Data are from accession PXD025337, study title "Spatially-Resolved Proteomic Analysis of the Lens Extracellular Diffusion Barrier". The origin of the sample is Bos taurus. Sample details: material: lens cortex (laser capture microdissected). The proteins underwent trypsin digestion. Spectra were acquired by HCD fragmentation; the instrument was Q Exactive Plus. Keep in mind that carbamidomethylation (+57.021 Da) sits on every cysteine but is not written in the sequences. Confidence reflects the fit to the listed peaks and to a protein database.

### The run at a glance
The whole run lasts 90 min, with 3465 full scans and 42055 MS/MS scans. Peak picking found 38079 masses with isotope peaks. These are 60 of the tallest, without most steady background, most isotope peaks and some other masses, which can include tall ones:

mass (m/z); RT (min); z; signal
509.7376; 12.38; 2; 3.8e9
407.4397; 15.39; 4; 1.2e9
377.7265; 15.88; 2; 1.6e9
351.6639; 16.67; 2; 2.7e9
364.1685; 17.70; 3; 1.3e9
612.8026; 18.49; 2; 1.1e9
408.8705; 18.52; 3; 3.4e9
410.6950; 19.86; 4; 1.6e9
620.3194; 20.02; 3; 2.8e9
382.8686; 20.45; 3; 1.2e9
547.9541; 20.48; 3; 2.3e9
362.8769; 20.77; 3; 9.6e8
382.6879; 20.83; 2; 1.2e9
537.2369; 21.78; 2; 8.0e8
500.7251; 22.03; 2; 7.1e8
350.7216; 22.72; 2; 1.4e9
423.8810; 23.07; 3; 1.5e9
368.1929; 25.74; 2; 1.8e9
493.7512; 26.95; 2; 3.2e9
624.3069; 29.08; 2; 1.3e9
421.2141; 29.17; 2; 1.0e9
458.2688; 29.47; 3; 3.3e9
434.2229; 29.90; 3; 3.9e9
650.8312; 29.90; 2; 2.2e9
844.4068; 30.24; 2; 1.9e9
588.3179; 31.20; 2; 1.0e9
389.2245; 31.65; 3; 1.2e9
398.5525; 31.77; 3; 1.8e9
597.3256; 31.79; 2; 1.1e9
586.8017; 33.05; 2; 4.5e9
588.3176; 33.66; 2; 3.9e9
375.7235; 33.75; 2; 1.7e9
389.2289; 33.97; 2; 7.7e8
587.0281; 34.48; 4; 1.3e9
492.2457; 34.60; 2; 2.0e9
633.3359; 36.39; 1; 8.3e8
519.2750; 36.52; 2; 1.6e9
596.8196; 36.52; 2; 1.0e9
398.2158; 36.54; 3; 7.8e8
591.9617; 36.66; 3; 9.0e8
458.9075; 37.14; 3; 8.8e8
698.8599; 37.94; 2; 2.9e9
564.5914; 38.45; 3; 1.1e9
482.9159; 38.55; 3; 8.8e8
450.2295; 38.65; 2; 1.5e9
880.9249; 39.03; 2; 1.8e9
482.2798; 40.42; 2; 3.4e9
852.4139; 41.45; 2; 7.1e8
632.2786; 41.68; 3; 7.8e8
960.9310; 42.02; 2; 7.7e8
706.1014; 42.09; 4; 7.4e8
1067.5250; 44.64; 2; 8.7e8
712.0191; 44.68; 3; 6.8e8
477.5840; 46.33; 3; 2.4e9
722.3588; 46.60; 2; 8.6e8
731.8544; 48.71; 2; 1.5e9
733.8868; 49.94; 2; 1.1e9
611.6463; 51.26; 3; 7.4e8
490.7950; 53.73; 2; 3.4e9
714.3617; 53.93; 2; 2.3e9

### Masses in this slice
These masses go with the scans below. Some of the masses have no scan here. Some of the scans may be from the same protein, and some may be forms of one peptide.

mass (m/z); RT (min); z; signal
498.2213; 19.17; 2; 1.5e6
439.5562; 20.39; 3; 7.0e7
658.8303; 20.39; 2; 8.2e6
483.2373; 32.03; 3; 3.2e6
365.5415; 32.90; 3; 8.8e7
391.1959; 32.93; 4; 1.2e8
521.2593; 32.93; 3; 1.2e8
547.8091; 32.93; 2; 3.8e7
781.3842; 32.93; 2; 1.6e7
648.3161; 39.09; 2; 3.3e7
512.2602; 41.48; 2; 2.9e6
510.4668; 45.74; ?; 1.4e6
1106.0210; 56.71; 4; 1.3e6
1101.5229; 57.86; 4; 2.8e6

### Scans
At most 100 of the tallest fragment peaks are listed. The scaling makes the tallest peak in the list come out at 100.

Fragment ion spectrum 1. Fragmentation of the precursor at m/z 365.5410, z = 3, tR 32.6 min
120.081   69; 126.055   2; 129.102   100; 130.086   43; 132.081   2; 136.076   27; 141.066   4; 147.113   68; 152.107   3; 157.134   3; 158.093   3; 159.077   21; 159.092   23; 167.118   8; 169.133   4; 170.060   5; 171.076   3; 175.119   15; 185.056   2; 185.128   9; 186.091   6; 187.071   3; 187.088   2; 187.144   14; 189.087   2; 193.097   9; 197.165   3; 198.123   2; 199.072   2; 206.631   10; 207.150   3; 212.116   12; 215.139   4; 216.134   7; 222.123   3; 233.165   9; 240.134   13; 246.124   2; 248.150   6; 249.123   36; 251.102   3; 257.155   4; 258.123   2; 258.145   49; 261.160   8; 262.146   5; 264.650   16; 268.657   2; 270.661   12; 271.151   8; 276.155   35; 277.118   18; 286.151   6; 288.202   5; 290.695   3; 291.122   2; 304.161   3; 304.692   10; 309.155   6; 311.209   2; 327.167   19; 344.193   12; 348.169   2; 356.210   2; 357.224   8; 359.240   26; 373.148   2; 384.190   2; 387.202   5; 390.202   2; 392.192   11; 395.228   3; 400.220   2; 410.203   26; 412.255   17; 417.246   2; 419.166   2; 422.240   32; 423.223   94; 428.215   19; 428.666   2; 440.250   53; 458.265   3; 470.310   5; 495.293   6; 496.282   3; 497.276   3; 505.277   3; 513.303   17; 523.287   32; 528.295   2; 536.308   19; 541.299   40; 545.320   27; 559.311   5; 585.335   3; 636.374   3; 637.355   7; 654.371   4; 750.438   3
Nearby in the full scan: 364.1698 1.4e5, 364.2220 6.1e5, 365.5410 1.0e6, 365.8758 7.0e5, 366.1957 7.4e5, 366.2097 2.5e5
Rank 1: ESKITIFEK (prob. 0.99)
Assignments: 147.113 y1 | 276.155 y2 | 423.223 y3 | 212.116 y3 2+ | 536.308 y4 | 268.657 y4 2+ | 637.355 y5 | 750.438 y6 | 458.265 b4 | 559.311 b5 | 129.102 y1-H2O | 130.086 y1-NH3 | 258.145 y2-H2O | 199.072 b2-H2O | 327.167 b3-H2O | 440.250 b4-H2O | 541.299 b5-H2O | 271.151 b5-H2O 2+ | 189.087 a2 | 187.144 int IT-CO | 198.123 int SK-H2O | 215.139 int IT | 216.134 int SK | 233.165 int IF-CO | 249.123 int FE-CO | 261.160 int IF | 277.118 int FE | 390.202 int IFE | 120.081 imm. F

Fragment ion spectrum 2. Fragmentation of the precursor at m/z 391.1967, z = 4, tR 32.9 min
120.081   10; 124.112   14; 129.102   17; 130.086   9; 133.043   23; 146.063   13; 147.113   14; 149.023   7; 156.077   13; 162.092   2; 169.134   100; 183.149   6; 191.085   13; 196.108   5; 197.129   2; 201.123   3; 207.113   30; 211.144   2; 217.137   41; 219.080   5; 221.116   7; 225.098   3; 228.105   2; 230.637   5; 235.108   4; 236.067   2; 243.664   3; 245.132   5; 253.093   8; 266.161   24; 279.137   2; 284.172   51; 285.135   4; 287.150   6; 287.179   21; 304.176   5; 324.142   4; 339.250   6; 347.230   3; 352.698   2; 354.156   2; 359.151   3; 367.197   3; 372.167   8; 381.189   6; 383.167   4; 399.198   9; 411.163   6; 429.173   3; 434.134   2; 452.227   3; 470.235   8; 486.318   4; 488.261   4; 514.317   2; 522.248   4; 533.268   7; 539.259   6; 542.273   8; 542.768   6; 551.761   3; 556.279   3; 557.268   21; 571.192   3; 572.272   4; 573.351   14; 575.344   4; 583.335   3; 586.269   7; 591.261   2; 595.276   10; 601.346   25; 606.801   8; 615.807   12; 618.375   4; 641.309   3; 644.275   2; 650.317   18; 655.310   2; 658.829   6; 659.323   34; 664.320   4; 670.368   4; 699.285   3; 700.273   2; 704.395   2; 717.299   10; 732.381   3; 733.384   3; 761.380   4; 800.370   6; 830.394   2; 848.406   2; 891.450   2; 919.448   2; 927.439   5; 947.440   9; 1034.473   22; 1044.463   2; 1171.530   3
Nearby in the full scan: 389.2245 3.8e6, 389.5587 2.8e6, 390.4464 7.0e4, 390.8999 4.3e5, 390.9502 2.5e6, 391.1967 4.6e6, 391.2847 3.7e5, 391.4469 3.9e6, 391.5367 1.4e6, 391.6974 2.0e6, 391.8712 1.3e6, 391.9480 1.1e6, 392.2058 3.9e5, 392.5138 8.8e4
Rank 1: LMSFRPICSAN[Deamidated]HK (prob. 0.99)
Assignments: 147.113 y1 | 284.172 y2 | 399.198 y3 | 470.235 y4 | 557.268 y5 | 279.137 y5 2+ | 717.299 y6 | 359.151 y6 2+ | 927.439 y8 | 542.273 y9 2+ | 615.807 y10 2+ | 659.323 y11 2+ | 245.132 b2 | 732.381 b6 | 129.102 y1-H2O | 130.086 y1-NH3 | 266.161 y2-H2O | 381.189 y3-H2O | 452.227 y4-H2O | 539.259 y5-H2O | 699.285 y6-H2O | 700.273 y6-NH3 | 533.268 y9-H2O 2+ | 606.801 y10-H2O 2+ | 650.317 y11-H2O 2+ | 217.137 a2 | 704.395 a6 | 411.163 int SAN[Deamidated]H | 434.134 int CSAN[Deamidated] | 488.261 int SFRP | 514.317 int FRPI | 522.248 int MSFR | 644.275 int PICSAN[Deamidated] | 120.081 imm. F | 133.043 imm. C(cam)

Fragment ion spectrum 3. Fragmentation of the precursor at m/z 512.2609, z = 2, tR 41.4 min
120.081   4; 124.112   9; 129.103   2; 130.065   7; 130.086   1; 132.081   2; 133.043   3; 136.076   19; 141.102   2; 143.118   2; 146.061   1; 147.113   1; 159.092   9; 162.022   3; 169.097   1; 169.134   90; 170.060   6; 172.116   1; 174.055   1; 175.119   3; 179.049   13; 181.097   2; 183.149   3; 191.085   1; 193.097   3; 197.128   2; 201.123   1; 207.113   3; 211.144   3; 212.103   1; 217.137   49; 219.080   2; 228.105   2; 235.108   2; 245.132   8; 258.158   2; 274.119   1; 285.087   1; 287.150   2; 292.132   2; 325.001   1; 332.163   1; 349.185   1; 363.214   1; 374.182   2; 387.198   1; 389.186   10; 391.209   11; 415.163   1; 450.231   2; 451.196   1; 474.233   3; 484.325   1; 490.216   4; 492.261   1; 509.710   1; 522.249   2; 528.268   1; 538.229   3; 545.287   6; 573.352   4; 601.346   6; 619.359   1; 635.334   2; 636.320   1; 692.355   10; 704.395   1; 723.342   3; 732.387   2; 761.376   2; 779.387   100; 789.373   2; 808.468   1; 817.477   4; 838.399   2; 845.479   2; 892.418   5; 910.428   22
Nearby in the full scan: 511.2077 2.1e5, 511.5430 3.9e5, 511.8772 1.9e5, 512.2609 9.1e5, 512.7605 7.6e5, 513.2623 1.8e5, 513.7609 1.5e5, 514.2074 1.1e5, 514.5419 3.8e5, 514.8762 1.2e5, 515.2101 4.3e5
Compared with scan 2, this peptide measures about 538.25 Da lighter. Recurring here: that scan's b2 and b6. Shifted by that mass: scan 2's y6 to 179.049 (y1 here), y8 to 389.186 (y3 here).
Rank 1: LMSFRPIC (prob. 0.99)
Assignments: 179.049 y1 | 292.132 y2 | 389.186 y3 | 545.287 y4 | 692.355 y5 | 779.387 y6 | 910.428 y7 | 245.132 b2 | 332.163 b3 | 635.334 b5 | 732.387 b6 | 761.376 y6-H2O | 892.418 y7-H2O | 217.137 a2 | 704.395 a6 | 183.149 int PI-CO | 191.085 int MS-CO | 207.113 int SF-CO | 211.144 int PI | 219.080 int MS | 235.108 int SF | 391.209 int SFR | 522.249 int MSFR | 120.081 imm. F | 133.043 imm. C(cam)

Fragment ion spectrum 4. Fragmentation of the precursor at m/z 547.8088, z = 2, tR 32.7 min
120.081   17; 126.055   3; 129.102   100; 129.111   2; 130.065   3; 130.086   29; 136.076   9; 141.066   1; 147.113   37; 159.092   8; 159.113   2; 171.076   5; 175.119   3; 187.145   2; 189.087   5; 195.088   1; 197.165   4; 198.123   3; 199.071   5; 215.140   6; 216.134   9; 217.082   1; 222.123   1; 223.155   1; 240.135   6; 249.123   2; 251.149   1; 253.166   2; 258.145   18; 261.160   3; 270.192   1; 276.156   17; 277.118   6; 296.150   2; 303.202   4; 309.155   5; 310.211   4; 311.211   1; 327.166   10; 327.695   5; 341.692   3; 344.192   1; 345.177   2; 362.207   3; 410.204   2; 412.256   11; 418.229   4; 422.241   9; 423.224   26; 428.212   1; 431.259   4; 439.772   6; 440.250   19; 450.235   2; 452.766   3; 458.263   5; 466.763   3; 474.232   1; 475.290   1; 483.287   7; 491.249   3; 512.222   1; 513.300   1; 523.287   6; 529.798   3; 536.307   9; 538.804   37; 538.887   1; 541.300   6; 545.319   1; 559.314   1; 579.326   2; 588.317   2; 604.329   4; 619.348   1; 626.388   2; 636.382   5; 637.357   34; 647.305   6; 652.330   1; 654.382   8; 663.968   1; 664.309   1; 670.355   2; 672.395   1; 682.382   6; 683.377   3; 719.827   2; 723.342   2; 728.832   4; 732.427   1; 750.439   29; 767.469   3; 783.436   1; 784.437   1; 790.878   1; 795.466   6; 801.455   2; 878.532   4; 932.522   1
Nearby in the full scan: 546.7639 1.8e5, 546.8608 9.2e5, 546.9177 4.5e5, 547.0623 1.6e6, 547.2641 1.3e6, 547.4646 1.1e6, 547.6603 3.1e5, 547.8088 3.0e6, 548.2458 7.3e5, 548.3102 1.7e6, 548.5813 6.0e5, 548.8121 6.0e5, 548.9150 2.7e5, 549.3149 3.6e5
The same neutral mass as scan 1, in a different charge state and at about the same time. The peaks in common include scan 1's b4, b5, y1, y2, y3, y4, y5 and y6.
Rank 1: ESKITIFEK (prob. 0.99)
Assignments: 147.113 y1 | 276.156 y2 | 423.224 y3 | 536.307 y4 | 637.357 y5 | 750.439 y6 | 878.532 y7 | 439.772 y7 2+ | 483.287 y8 2+ | 217.082 b2 | 345.177 b3 | 458.263 b4 | 559.314 b5 | 672.395 b6 | 129.102 y1-H2O | 130.086 y1-NH3 | 258.145 y2-H2O | 619.348 y5-H2O | 732.427 y6-H2O | 431.259 y7-NH3 2+ | 199.071 b2-H2O | 327.166 b3-H2O | 440.250 b4-H2O | 541.300 b5-H2O | 654.382 b6-H2O | 327.695 b6-H2O 2+ | 801.455 b7-H2O | 189.087 a2 | 538.804 precursor-H2O 2+ | 187.145 int IT-CO | 198.123 int SK-H2O | 215.140 int IT | 216.134 int SK | 249.123 int FE-CO | 261.160 int IF | 277.118 int FE | 362.207 int TIF | 475.290 int ITIF | 491.249 int TIFE | 120.081 imm. F
Likely also present: LRQFHLHWGSSDDHGSEHSVDGVK (5+, m/z 546.86): 270.192 b2 | 303.202 y3 | 418.229 y4 | 545.319 b4 | 604.329 y6 | 682.382 b5 | 795.466 b6 | 932.522 b7

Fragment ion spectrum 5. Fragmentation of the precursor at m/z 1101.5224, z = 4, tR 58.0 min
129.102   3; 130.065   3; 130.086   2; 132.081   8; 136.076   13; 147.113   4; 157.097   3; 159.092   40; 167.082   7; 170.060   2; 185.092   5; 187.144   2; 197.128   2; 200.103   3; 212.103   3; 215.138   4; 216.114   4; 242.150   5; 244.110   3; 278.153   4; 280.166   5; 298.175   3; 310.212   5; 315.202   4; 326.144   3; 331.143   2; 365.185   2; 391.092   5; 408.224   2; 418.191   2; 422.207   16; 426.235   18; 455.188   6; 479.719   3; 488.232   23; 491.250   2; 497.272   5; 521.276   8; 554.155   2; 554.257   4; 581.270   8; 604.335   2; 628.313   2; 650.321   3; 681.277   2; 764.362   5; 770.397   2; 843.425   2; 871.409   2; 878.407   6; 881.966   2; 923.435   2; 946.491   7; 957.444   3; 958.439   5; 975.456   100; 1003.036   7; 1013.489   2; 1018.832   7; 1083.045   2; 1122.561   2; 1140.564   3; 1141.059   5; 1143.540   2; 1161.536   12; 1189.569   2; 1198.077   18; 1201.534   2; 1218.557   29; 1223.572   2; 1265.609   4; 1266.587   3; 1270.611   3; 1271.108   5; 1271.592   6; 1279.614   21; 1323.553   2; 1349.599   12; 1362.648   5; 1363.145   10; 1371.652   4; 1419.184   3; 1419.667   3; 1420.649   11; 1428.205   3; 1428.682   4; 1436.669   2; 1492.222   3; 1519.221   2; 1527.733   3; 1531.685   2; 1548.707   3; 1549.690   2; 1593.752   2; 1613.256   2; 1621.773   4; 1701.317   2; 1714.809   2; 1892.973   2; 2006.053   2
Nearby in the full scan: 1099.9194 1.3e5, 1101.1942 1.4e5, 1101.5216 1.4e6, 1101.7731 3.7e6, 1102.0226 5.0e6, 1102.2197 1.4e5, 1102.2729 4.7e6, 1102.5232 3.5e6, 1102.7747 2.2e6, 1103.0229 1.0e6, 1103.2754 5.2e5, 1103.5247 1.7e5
Rank 1: ITIFEKENFIGRQWEICDDYPSLQAMGWPNNEVGSMK (prob. 0.99)
Assignments: 147.113 y1 | 278.153 y2 | 365.185 y3 | 422.207 y4 | 521.276 y5 | 650.321 y6 | 764.362 y7 | 878.407 y8 | 975.456 y9 | 488.232 y9 2+ | 1161.536 y10 | 581.270 y10 2+ | 1218.557 y11 | 1349.599 y12 | 1420.649 y13 | 1548.707 y14 | 923.435 y17 2+ | 215.138 b2 | 604.335 b5 | 881.966 b14 2+ | 946.491 b15 2+ | 1003.036 b16 2+ | 1083.045 b17 2+ | 1140.564 b18 2+ | 1198.077 b19 2+ | 1279.614 b20 2+ | 1371.652 b22 2+ | 1428.205 b23 2+ | 1492.222 b24 2+ | 1527.733 b25 2+ | 1018.832 b25 3+ | 1621.773 b27 2+ | 1714.809 b28 2+ | 1143.540 b28 3+ | 1419.667 b36 3+ | 129.102 y1-H2O | 130.086 y1-NH3 | 957.444 y9-H2O | 958.439 y9-NH3 | 479.719 y9-NH3 2+ | 1201.534 y11-NH3 | 1531.685 y14-NH3 | 197.128 b2-H2O | 310.212 b3-H2O | 1189.569 b19-NH3 2+ | 1270.611 b20-H2O 2+ | 1271.108 b20-NH3 2+ | 1362.648 b22-H2O 2+ | 1363.145 b22-NH3 2+ | 1419.184 b23-H2O 2+ | 1519.221 b25-NH3 2+ | 1613.256 b27-NH3 2+ | 187.144 a2 | 157.097 int VG | 167.082 int PS-H2O | 185.092 int PS | 200.103 int QA | 212.103 int PN | 216.114 int GW-CO | 242.150 int LQ | 244.110 int GW | 280.166 int PSL-H2O | 298.175 int PSL | 326.144 int PNN | 331.143 int QAM | 391.092 int CDD | 426.235 int PSLQ | 455.188 int PNNE | 491.250 int TIFE | 497.272 int PSLQA | 554.155 int CDDY | 554.257 int PNNEV | 628.313 int PSLQAM | 136.076 imm. Y | 159.092 imm. W | 1141.059 b18 2+ isotope

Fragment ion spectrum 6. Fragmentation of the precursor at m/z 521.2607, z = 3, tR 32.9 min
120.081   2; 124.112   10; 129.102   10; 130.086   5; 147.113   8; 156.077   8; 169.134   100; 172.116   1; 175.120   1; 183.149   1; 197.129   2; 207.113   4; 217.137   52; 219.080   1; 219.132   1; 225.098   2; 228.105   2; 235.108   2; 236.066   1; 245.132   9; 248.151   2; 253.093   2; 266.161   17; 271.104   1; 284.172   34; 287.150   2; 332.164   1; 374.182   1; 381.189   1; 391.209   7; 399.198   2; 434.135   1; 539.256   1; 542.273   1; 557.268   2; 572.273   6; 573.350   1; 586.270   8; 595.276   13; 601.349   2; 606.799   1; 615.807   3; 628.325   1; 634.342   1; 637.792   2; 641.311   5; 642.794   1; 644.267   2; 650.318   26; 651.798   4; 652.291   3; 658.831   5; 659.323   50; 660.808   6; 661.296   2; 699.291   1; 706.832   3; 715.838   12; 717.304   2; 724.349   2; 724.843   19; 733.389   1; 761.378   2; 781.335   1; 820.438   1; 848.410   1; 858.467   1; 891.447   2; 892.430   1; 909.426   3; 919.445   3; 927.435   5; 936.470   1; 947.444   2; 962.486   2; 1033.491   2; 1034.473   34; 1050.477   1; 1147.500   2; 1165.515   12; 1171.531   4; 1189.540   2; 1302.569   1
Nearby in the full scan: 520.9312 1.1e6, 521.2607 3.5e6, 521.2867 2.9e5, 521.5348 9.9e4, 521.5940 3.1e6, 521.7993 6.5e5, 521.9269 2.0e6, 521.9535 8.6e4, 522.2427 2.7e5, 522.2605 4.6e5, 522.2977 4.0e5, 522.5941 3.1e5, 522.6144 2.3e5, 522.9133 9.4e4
Same neutral mass as scan 2, at another charge and at about the same time. Recurring here: that scan's y2, y3, y5, y6, y8, y9 2+, y10 2+ and y11 2+.
Rank 1: LMSFRPICSAN[Deamidated]HK (prob. 0.99)
Assignments: 147.113 y1 | 284.172 y2 | 399.198 y3 | 557.268 y5 | 717.304 y6 | 927.435 y8 | 542.273 y9 2+ | 615.807 y10 2+ | 659.323 y11 2+ | 724.843 y12 2+ | 245.132 b2 | 332.164 b3 | 129.102 y1-H2O | 130.086 y1-NH3 | 266.161 y2-H2O | 381.189 y3-H2O | 539.256 y5-H2O | 699.291 y6-H2O | 909.426 y8-H2O | 606.799 y10-H2O 2+ | 650.318 y11-H2O 2+ | 715.838 y12-H2O 2+ | 217.137 a2 | 207.113 int SF-CO | 219.080 int MS | 225.098 int N[Deamidated]H-CO | 235.108 int SF | 253.093 int N[Deamidated]H | 391.209 int SFR | 434.135 int CSAN[Deamidated] | 644.267 int PICSAN[Deamidated] | 120.081 imm. F

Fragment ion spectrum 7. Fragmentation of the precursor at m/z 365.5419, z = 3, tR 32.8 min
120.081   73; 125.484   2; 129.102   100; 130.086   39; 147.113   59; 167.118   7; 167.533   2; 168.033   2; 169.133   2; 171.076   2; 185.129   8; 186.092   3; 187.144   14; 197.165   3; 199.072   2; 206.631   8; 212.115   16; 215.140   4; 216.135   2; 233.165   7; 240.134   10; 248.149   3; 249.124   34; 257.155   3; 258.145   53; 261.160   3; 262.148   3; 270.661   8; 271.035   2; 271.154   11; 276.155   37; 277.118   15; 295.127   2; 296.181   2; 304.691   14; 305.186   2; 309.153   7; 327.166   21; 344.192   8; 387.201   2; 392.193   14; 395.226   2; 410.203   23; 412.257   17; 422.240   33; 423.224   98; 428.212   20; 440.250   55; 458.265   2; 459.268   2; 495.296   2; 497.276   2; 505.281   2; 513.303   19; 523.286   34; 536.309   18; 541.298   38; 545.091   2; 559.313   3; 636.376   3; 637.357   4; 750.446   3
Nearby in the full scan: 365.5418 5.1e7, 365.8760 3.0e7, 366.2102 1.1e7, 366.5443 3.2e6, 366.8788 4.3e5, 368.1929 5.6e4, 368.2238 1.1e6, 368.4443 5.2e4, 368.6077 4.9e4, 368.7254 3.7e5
Same neutral mass as scan 4, at another charge and at about the same time. Recurring here: that scan's b4, b5, y1, y2, y3, y4, y5 and y6.
Rank 1: ESKITIFEK (prob. 0.99)
Assignments: 147.113 y1 | 276.155 y2 | 423.224 y3 | 212.115 y3 2+ | 536.309 y4 | 637.357 y5 | 750.446 y6 | 458.265 b4 | 559.313 b5 | 129.102 y1-H2O | 130.086 y1-NH3 | 258.145 y2-H2O | 199.072 b2-H2O | 327.166 b3-H2O | 440.250 b4-H2O | 541.298 b5-H2O | 271.154 b5-H2O 2+ | 187.144 int IT-CO | 215.140 int IT | 216.135 int SK | 233.165 int IF-CO | 249.124 int FE-CO | 261.160 int IF | 277.118 int FE | 120.081 imm. F

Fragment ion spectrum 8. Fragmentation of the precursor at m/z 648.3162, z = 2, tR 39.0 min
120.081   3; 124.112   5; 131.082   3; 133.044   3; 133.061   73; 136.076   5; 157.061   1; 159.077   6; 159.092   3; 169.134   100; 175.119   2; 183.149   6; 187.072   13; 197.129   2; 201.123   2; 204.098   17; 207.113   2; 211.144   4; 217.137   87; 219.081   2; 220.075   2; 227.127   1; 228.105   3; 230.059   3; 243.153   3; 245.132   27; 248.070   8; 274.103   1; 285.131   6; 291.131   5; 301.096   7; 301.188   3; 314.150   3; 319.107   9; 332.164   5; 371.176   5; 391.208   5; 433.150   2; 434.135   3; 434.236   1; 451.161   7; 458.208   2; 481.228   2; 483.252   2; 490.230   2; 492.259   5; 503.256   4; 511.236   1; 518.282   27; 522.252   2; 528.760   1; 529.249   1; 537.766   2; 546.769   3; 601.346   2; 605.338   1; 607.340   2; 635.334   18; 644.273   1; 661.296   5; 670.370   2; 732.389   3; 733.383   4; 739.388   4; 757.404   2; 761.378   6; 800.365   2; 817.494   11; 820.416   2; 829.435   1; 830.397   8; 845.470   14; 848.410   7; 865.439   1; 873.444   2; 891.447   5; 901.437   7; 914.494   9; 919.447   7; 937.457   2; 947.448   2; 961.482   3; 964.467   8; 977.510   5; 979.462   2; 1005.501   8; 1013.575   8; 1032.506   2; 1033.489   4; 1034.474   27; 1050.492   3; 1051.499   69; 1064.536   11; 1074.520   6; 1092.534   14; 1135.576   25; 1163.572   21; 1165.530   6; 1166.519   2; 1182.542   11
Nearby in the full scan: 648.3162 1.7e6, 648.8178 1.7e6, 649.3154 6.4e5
Relative to scan 3, the neutral mass is about 272.11 Da heavier. The peaks in common include that scan's b2, b3, b5 and b6. Shifted by that mass: scan 3's y1 to 451.161 (y4 here), y3 to 661.296 (y6 here), y5 to 964.467 (y8 here), y6 to 1051.499 (y9 here), y7 to 1182.542 (y10 here).
Rank 1: LMSFRPICSAN (prob. 0.99)
Assignments: 133.061 y1 | 204.098 y2 | 291.131 y3 | 451.161 y4 | 661.296 y6 | 964.467 y8 | 1051.499 y9 | 1182.542 y10 | 245.132 b2 | 332.164 b3 | 635.334 b5 | 732.389 b6 | 845.470 b7 | 1005.501 b8 | 503.256 b8 2+ | 1092.534 b9 | 546.769 b9 2+ | 1163.572 b10 | 187.072 y2-NH3 | 274.103 y3-NH3 | 433.150 y4-H2O | 434.135 y4-NH3 | 644.273 y6-NH3 | 800.365 y7-NH3 | 947.448 y8-NH3 | 1033.489 y9-H2O | 1034.474 y9-NH3 | 314.150 b3-H2O | 1074.520 b9-H2O | 537.766 b9-H2O 2+ | 217.137 a2 | 607.340 a5 | 977.510 a8 | 1064.536 a9 | 1135.576 a10 | 131.082 int SA-CO | 159.077 int SA | 183.149 int PI-CO | 211.144 int PI | 219.081 int MS | 220.075 int CS-CO | 230.059 int CS-H2O | 248.070 int CS | 301.096 int CSA-H2O | 319.107 int CSA | 371.176 int PIC | 391.208 int SFR | 458.208 int PICS | 522.252 int MSFR | 529.249 int PICSA | 120.081 imm. F | 133.044 imm. C(cam)

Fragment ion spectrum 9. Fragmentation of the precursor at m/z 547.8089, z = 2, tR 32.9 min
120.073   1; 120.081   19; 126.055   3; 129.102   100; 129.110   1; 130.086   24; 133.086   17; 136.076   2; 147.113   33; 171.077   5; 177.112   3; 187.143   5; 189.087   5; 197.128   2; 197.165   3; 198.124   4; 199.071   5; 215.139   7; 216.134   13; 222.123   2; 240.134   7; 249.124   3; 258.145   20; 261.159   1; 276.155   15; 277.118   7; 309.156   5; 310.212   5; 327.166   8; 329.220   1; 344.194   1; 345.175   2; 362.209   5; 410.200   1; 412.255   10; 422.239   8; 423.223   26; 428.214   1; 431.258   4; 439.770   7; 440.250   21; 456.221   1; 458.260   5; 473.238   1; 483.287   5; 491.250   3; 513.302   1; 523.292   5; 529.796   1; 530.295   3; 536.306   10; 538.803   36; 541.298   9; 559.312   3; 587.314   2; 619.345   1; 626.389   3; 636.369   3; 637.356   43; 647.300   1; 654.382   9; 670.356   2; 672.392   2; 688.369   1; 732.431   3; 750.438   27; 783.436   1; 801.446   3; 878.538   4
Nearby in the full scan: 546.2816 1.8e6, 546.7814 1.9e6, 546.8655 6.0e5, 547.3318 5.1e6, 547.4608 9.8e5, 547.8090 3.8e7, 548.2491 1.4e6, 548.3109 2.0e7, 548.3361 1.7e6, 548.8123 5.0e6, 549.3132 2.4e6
Same precursor as scan 4 and at about the same time. Recurring here: that scan's y2, y3, y4, y5, y6, y7, y7 2+ and y8 2+.
Rank 1: ESKITIFEK (prob. 0.99)
Assignments: 147.113 y1 | 276.155 y2 | 423.223 y3 | 536.306 y4 | 637.356 y5 | 750.438 y6 | 878.538 y7 | 439.770 y7 2+ | 483.287 y8 2+ | 345.175 b3 | 458.260 b4 | 559.312 b5 | 672.392 b6 | 129.102 y1-H2O | 130.086 y1-NH3 | 258.145 y2-H2O | 619.345 y5-H2O | 732.431 y6-H2O | 431.258 y7-NH3 2+ | 199.071 b2-H2O | 327.166 b3-H2O | 440.250 b4-H2O | 541.298 b5-H2O | 654.382 b6-H2O | 801.446 b7-H2O | 189.087 a2 | 538.803 precursor-H2O 2+ | 187.143 int IT-CO | 197.128 int IT-H2O | 198.124 int SK-H2O | 215.139 int IT | 216.134 int SK | 249.124 int FE-CO | 261.159 int IF | 277.118 int FE | 329.220 int SKI | 344.194 int TIF-H2O | 362.209 int TIF | 491.250 int TIFE | 120.081 imm. F

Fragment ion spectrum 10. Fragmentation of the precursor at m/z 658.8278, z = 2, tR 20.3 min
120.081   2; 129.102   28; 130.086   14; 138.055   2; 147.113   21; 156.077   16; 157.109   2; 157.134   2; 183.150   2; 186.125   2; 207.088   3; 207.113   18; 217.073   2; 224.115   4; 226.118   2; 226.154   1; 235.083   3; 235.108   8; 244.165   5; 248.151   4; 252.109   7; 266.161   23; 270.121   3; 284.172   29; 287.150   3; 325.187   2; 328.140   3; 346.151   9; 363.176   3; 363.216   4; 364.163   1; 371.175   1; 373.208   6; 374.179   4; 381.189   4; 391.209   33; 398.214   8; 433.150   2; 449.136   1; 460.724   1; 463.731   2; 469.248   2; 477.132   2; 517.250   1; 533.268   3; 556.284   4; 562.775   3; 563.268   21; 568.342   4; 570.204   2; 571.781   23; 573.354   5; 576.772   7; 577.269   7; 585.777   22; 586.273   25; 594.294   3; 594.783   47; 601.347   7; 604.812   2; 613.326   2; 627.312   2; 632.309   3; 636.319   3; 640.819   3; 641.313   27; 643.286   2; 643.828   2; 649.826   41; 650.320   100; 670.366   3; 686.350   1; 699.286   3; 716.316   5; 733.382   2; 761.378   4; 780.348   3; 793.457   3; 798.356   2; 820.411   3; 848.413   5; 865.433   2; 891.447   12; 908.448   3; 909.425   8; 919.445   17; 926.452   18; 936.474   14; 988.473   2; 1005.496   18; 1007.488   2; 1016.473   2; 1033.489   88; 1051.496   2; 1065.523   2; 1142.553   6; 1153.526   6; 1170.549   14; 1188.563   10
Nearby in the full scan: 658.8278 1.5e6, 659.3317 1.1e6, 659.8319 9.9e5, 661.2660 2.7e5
Rank 1: SFRPICSANHK (prob. 0.99)
Assignments: 147.113 y1 | 284.172 y2 | 398.214 y3 | 469.248 y4 | 556.284 y5 | 716.316 y6 | 926.452 y8 | 463.731 y8 2+ | 235.108 b2 | 391.209 b3 | 601.347 b5 | 761.378 b6 | 381.189 b6 2+ | 848.413 b7 | 919.445 b8 | 1033.489 b9 | 517.250 b9 2+ | 1170.549 b10 | 585.777 b10 2+ | 129.102 y1-H2O | 130.086 y1-NH3 | 266.161 y2-H2O | 699.286 y6-NH3 | 908.448 y8-H2O | 909.425 y8-NH3 | 1065.523 y9-NH3 | 533.268 y9-NH3 2+ | 374.179 b3-NH3 | 1153.526 b10-NH3 | 576.772 b10-H2O 2+ | 577.269 b10-NH3 2+ | 207.113 a2 | 363.216 a3 | 573.354 a5 | 733.382 a6 | 820.411 a7 | 891.447 a8 | 1005.496 a9 | 1142.553 a10 | 649.826 precursor-H2O 2+ | 650.320 precursor-NH3 2+ | 224.115 int NH-CO | 252.109 int NH | 371.175 int PIC | 433.150 int CSAN | 643.286 int PICSAN | 120.081 imm. F | 586.273 b10 2+ isotope

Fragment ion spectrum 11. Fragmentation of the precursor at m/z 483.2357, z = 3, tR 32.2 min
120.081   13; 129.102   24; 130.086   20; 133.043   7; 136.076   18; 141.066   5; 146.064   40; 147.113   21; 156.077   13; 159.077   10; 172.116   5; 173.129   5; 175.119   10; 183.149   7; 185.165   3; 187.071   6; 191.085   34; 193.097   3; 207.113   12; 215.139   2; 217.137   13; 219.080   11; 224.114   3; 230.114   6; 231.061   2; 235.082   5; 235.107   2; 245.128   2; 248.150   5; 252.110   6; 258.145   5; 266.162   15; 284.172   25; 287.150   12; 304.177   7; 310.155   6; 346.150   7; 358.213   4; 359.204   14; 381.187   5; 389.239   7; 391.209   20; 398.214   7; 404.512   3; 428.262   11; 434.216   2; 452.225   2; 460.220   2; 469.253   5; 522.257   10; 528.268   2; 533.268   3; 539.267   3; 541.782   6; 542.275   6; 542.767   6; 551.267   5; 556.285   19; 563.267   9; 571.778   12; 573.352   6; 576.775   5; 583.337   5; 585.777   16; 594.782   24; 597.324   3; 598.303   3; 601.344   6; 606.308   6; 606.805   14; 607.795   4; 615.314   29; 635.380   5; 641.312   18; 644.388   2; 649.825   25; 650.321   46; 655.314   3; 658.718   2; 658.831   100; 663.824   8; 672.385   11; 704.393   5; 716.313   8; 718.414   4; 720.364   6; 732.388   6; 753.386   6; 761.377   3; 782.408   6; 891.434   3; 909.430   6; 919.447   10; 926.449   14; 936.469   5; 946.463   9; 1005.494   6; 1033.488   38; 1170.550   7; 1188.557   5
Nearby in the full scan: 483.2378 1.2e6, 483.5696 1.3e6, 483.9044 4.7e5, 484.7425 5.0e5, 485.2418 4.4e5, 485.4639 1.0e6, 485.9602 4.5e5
Compared with scan 10, the neutral mass is about 131.04 Da heavier. The peaks in common include scan 10's y1, y2, y3, y4, y5, y6 and y8. Shifted by that mass: that scan's b5 to 732.388 (b6 here).
Rank 1: MSFRPICSANHK (prob. 0.99)
Assignments: 147.113 y1 | 284.172 y2 | 398.214 y3 | 469.253 y4 | 556.285 y5 | 716.313 y6 | 926.449 y8 | 541.782 y9 2+ | 615.314 y10 2+ | 658.831 y11 2+ | 219.080 b2 | 310.155 b5 2+ | 732.388 b6 | 129.102 y1-H2O | 130.086 y1-NH3 | 266.162 y2-H2O | 381.187 y3-NH3 | 452.225 y4-NH3 | 909.430 y8-NH3 | 533.268 y9-NH3 2+ | 606.308 y10-H2O 2+ | 606.805 y10-NH3 2+ | 649.825 y11-H2O 2+ | 650.321 y11-NH3 2+ | 191.085 a2 | 704.393 a6 | 141.066 int SA-H2O | 159.077 int SA | 207.113 int SF-CO | 224.114 int NH-CO | 235.107 int SF | 252.110 int NH | 304.177 int FR | 391.209 int SFR | 120.081 imm. F | 133.043 imm. C(cam)

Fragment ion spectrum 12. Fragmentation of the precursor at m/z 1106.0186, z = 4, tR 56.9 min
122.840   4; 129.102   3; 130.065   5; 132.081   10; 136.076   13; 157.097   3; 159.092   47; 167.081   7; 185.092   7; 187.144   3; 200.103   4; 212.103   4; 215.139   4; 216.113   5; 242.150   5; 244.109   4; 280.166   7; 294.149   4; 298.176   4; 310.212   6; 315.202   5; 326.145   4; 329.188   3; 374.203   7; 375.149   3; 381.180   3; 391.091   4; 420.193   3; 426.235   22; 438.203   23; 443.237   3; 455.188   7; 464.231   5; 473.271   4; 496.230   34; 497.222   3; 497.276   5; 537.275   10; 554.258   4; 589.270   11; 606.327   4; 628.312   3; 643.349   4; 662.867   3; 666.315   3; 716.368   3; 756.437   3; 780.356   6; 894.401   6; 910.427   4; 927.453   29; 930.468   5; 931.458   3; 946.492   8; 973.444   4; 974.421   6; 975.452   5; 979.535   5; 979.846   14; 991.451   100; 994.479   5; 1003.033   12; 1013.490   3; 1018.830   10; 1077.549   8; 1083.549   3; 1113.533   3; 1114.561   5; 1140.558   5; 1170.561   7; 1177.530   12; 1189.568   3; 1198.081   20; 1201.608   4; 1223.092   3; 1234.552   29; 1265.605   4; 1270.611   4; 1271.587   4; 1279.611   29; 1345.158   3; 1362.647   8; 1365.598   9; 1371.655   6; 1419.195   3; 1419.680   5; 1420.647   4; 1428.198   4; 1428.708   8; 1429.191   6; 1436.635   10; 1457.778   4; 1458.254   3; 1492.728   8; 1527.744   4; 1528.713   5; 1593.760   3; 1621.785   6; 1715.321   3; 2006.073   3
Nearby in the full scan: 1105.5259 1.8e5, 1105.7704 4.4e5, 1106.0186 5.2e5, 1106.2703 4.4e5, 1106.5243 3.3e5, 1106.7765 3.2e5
Rank 1: ITIFEKENFIGRQWEICDDYPSLQAMGWPNNEVGSM[Oxidation]K with an M+2 precursor (prob. 0.90); alternatively ITIFEKENFIGRQWEICDDYPSLQ[Deamidated]AMGWPNNEVGSM[Oxidation]K with an M+1 precursor (prob. 0.10)
Deamidation and a 13C precursor both add about 1 Da.
Assignments, assuming the first: 294.149 y2 | 381.180 y3 | 438.203 y4 | 537.275 y5 | 666.315 y6 | 780.356 y7 | 894.401 y8 | 991.451 y9 | 496.230 y9 2+ | 1177.530 y10 | 589.270 y10 2+ | 1234.552 y11 | 1365.598 y12 | 1436.635 y13 | 215.139 b2 | 946.492 b15 2+ | 1003.033 b16 2+ | 1140.558 b18 2+ | 1198.081 b19 2+ | 1279.611 b20 2+ | 1371.655 b22 2+ | 1428.198 b23 2+ | 1527.744 b25 2+ | 1018.830 b25 3+ | 1621.785 b27 2+ | 129.102 y1-H2O | 374.203 y4-CH4SO | 420.193 y4-H2O | 473.271 y5-CH4SO | 927.453 y9-CH4SO | 973.444 y9-H2O | 974.421 y9-NH3 | 464.231 y9-CH4SO 2+ | 1113.533 y10-CH4SO | 1170.561 y11-CH4SO | 310.212 b3-H2O | 1189.568 b19-NH3 2+ | 1270.611 b20-H2O 2+ | 1362.647 b22-H2O 2+ | 1419.195 b23-H2O 2+ | 1419.680 b23-NH3 2+ | 187.144 a2 | 157.097 int VG | 167.081 int PS-H2O | 185.092 int PS | 200.103 int QA | 212.103 int PN | 216.113 int GW-CO | 242.150 int LQ | 244.109 int GW | 280.166 int PSL-H2O | 298.176 int PSL | 326.145 int PNN | 375.149 int MGW | 391.091 int CDD | 426.235 int PSLQ | 455.188 int PNNE | 497.276 int PSLQA | 554.258 int PNNEV | 628.312 int PSLQAM | 136.076 imm. Y | 159.092 imm. W | 1428.708 b23 2+ isotope

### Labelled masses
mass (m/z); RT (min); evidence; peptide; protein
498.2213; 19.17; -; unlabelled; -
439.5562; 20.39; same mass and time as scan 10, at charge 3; SFRPICSANHK; CRYBA1
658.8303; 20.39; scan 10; SFRPICSANHK; CRYBA1
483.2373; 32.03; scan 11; MSFRPICSANHK; CRYBA1
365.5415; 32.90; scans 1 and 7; ESKITIFEK; CRYBA1
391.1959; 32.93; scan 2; LMSFRPICSAN[Deamidated]HK; CRYBA1
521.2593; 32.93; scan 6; LMSFRPICSAN[Deamidated]HK; CRYBA1
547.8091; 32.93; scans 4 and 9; ESKITIFEK; CRYBA1
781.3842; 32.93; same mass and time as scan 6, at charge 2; LMSFRPICSAN[Deamidated]HK; CRYBA1
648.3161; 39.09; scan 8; LMSFRPICSAN; CRYBA1
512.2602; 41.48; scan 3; LMSFRPIC; CRYBA1
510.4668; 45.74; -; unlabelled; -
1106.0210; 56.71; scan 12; ITIFEKENFIGRQWEICDDYPSLQAMGWPNNEVGSM[Oxidation]K with an M+2 precursor; CRYBA1
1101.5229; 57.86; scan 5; ITIFEKENFIGRQWEICDDYPSLQAMGWPNNEVGSMK; CRYBA1

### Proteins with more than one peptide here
- Scans 1, 2, 3, 4, 5, 6, 7, 8, 9, 10, 11 and 12: 7 peptides of Beta-crystallin A3 (CRYBA1, P11843). These scans cover residues 110-162 of its 215 residues.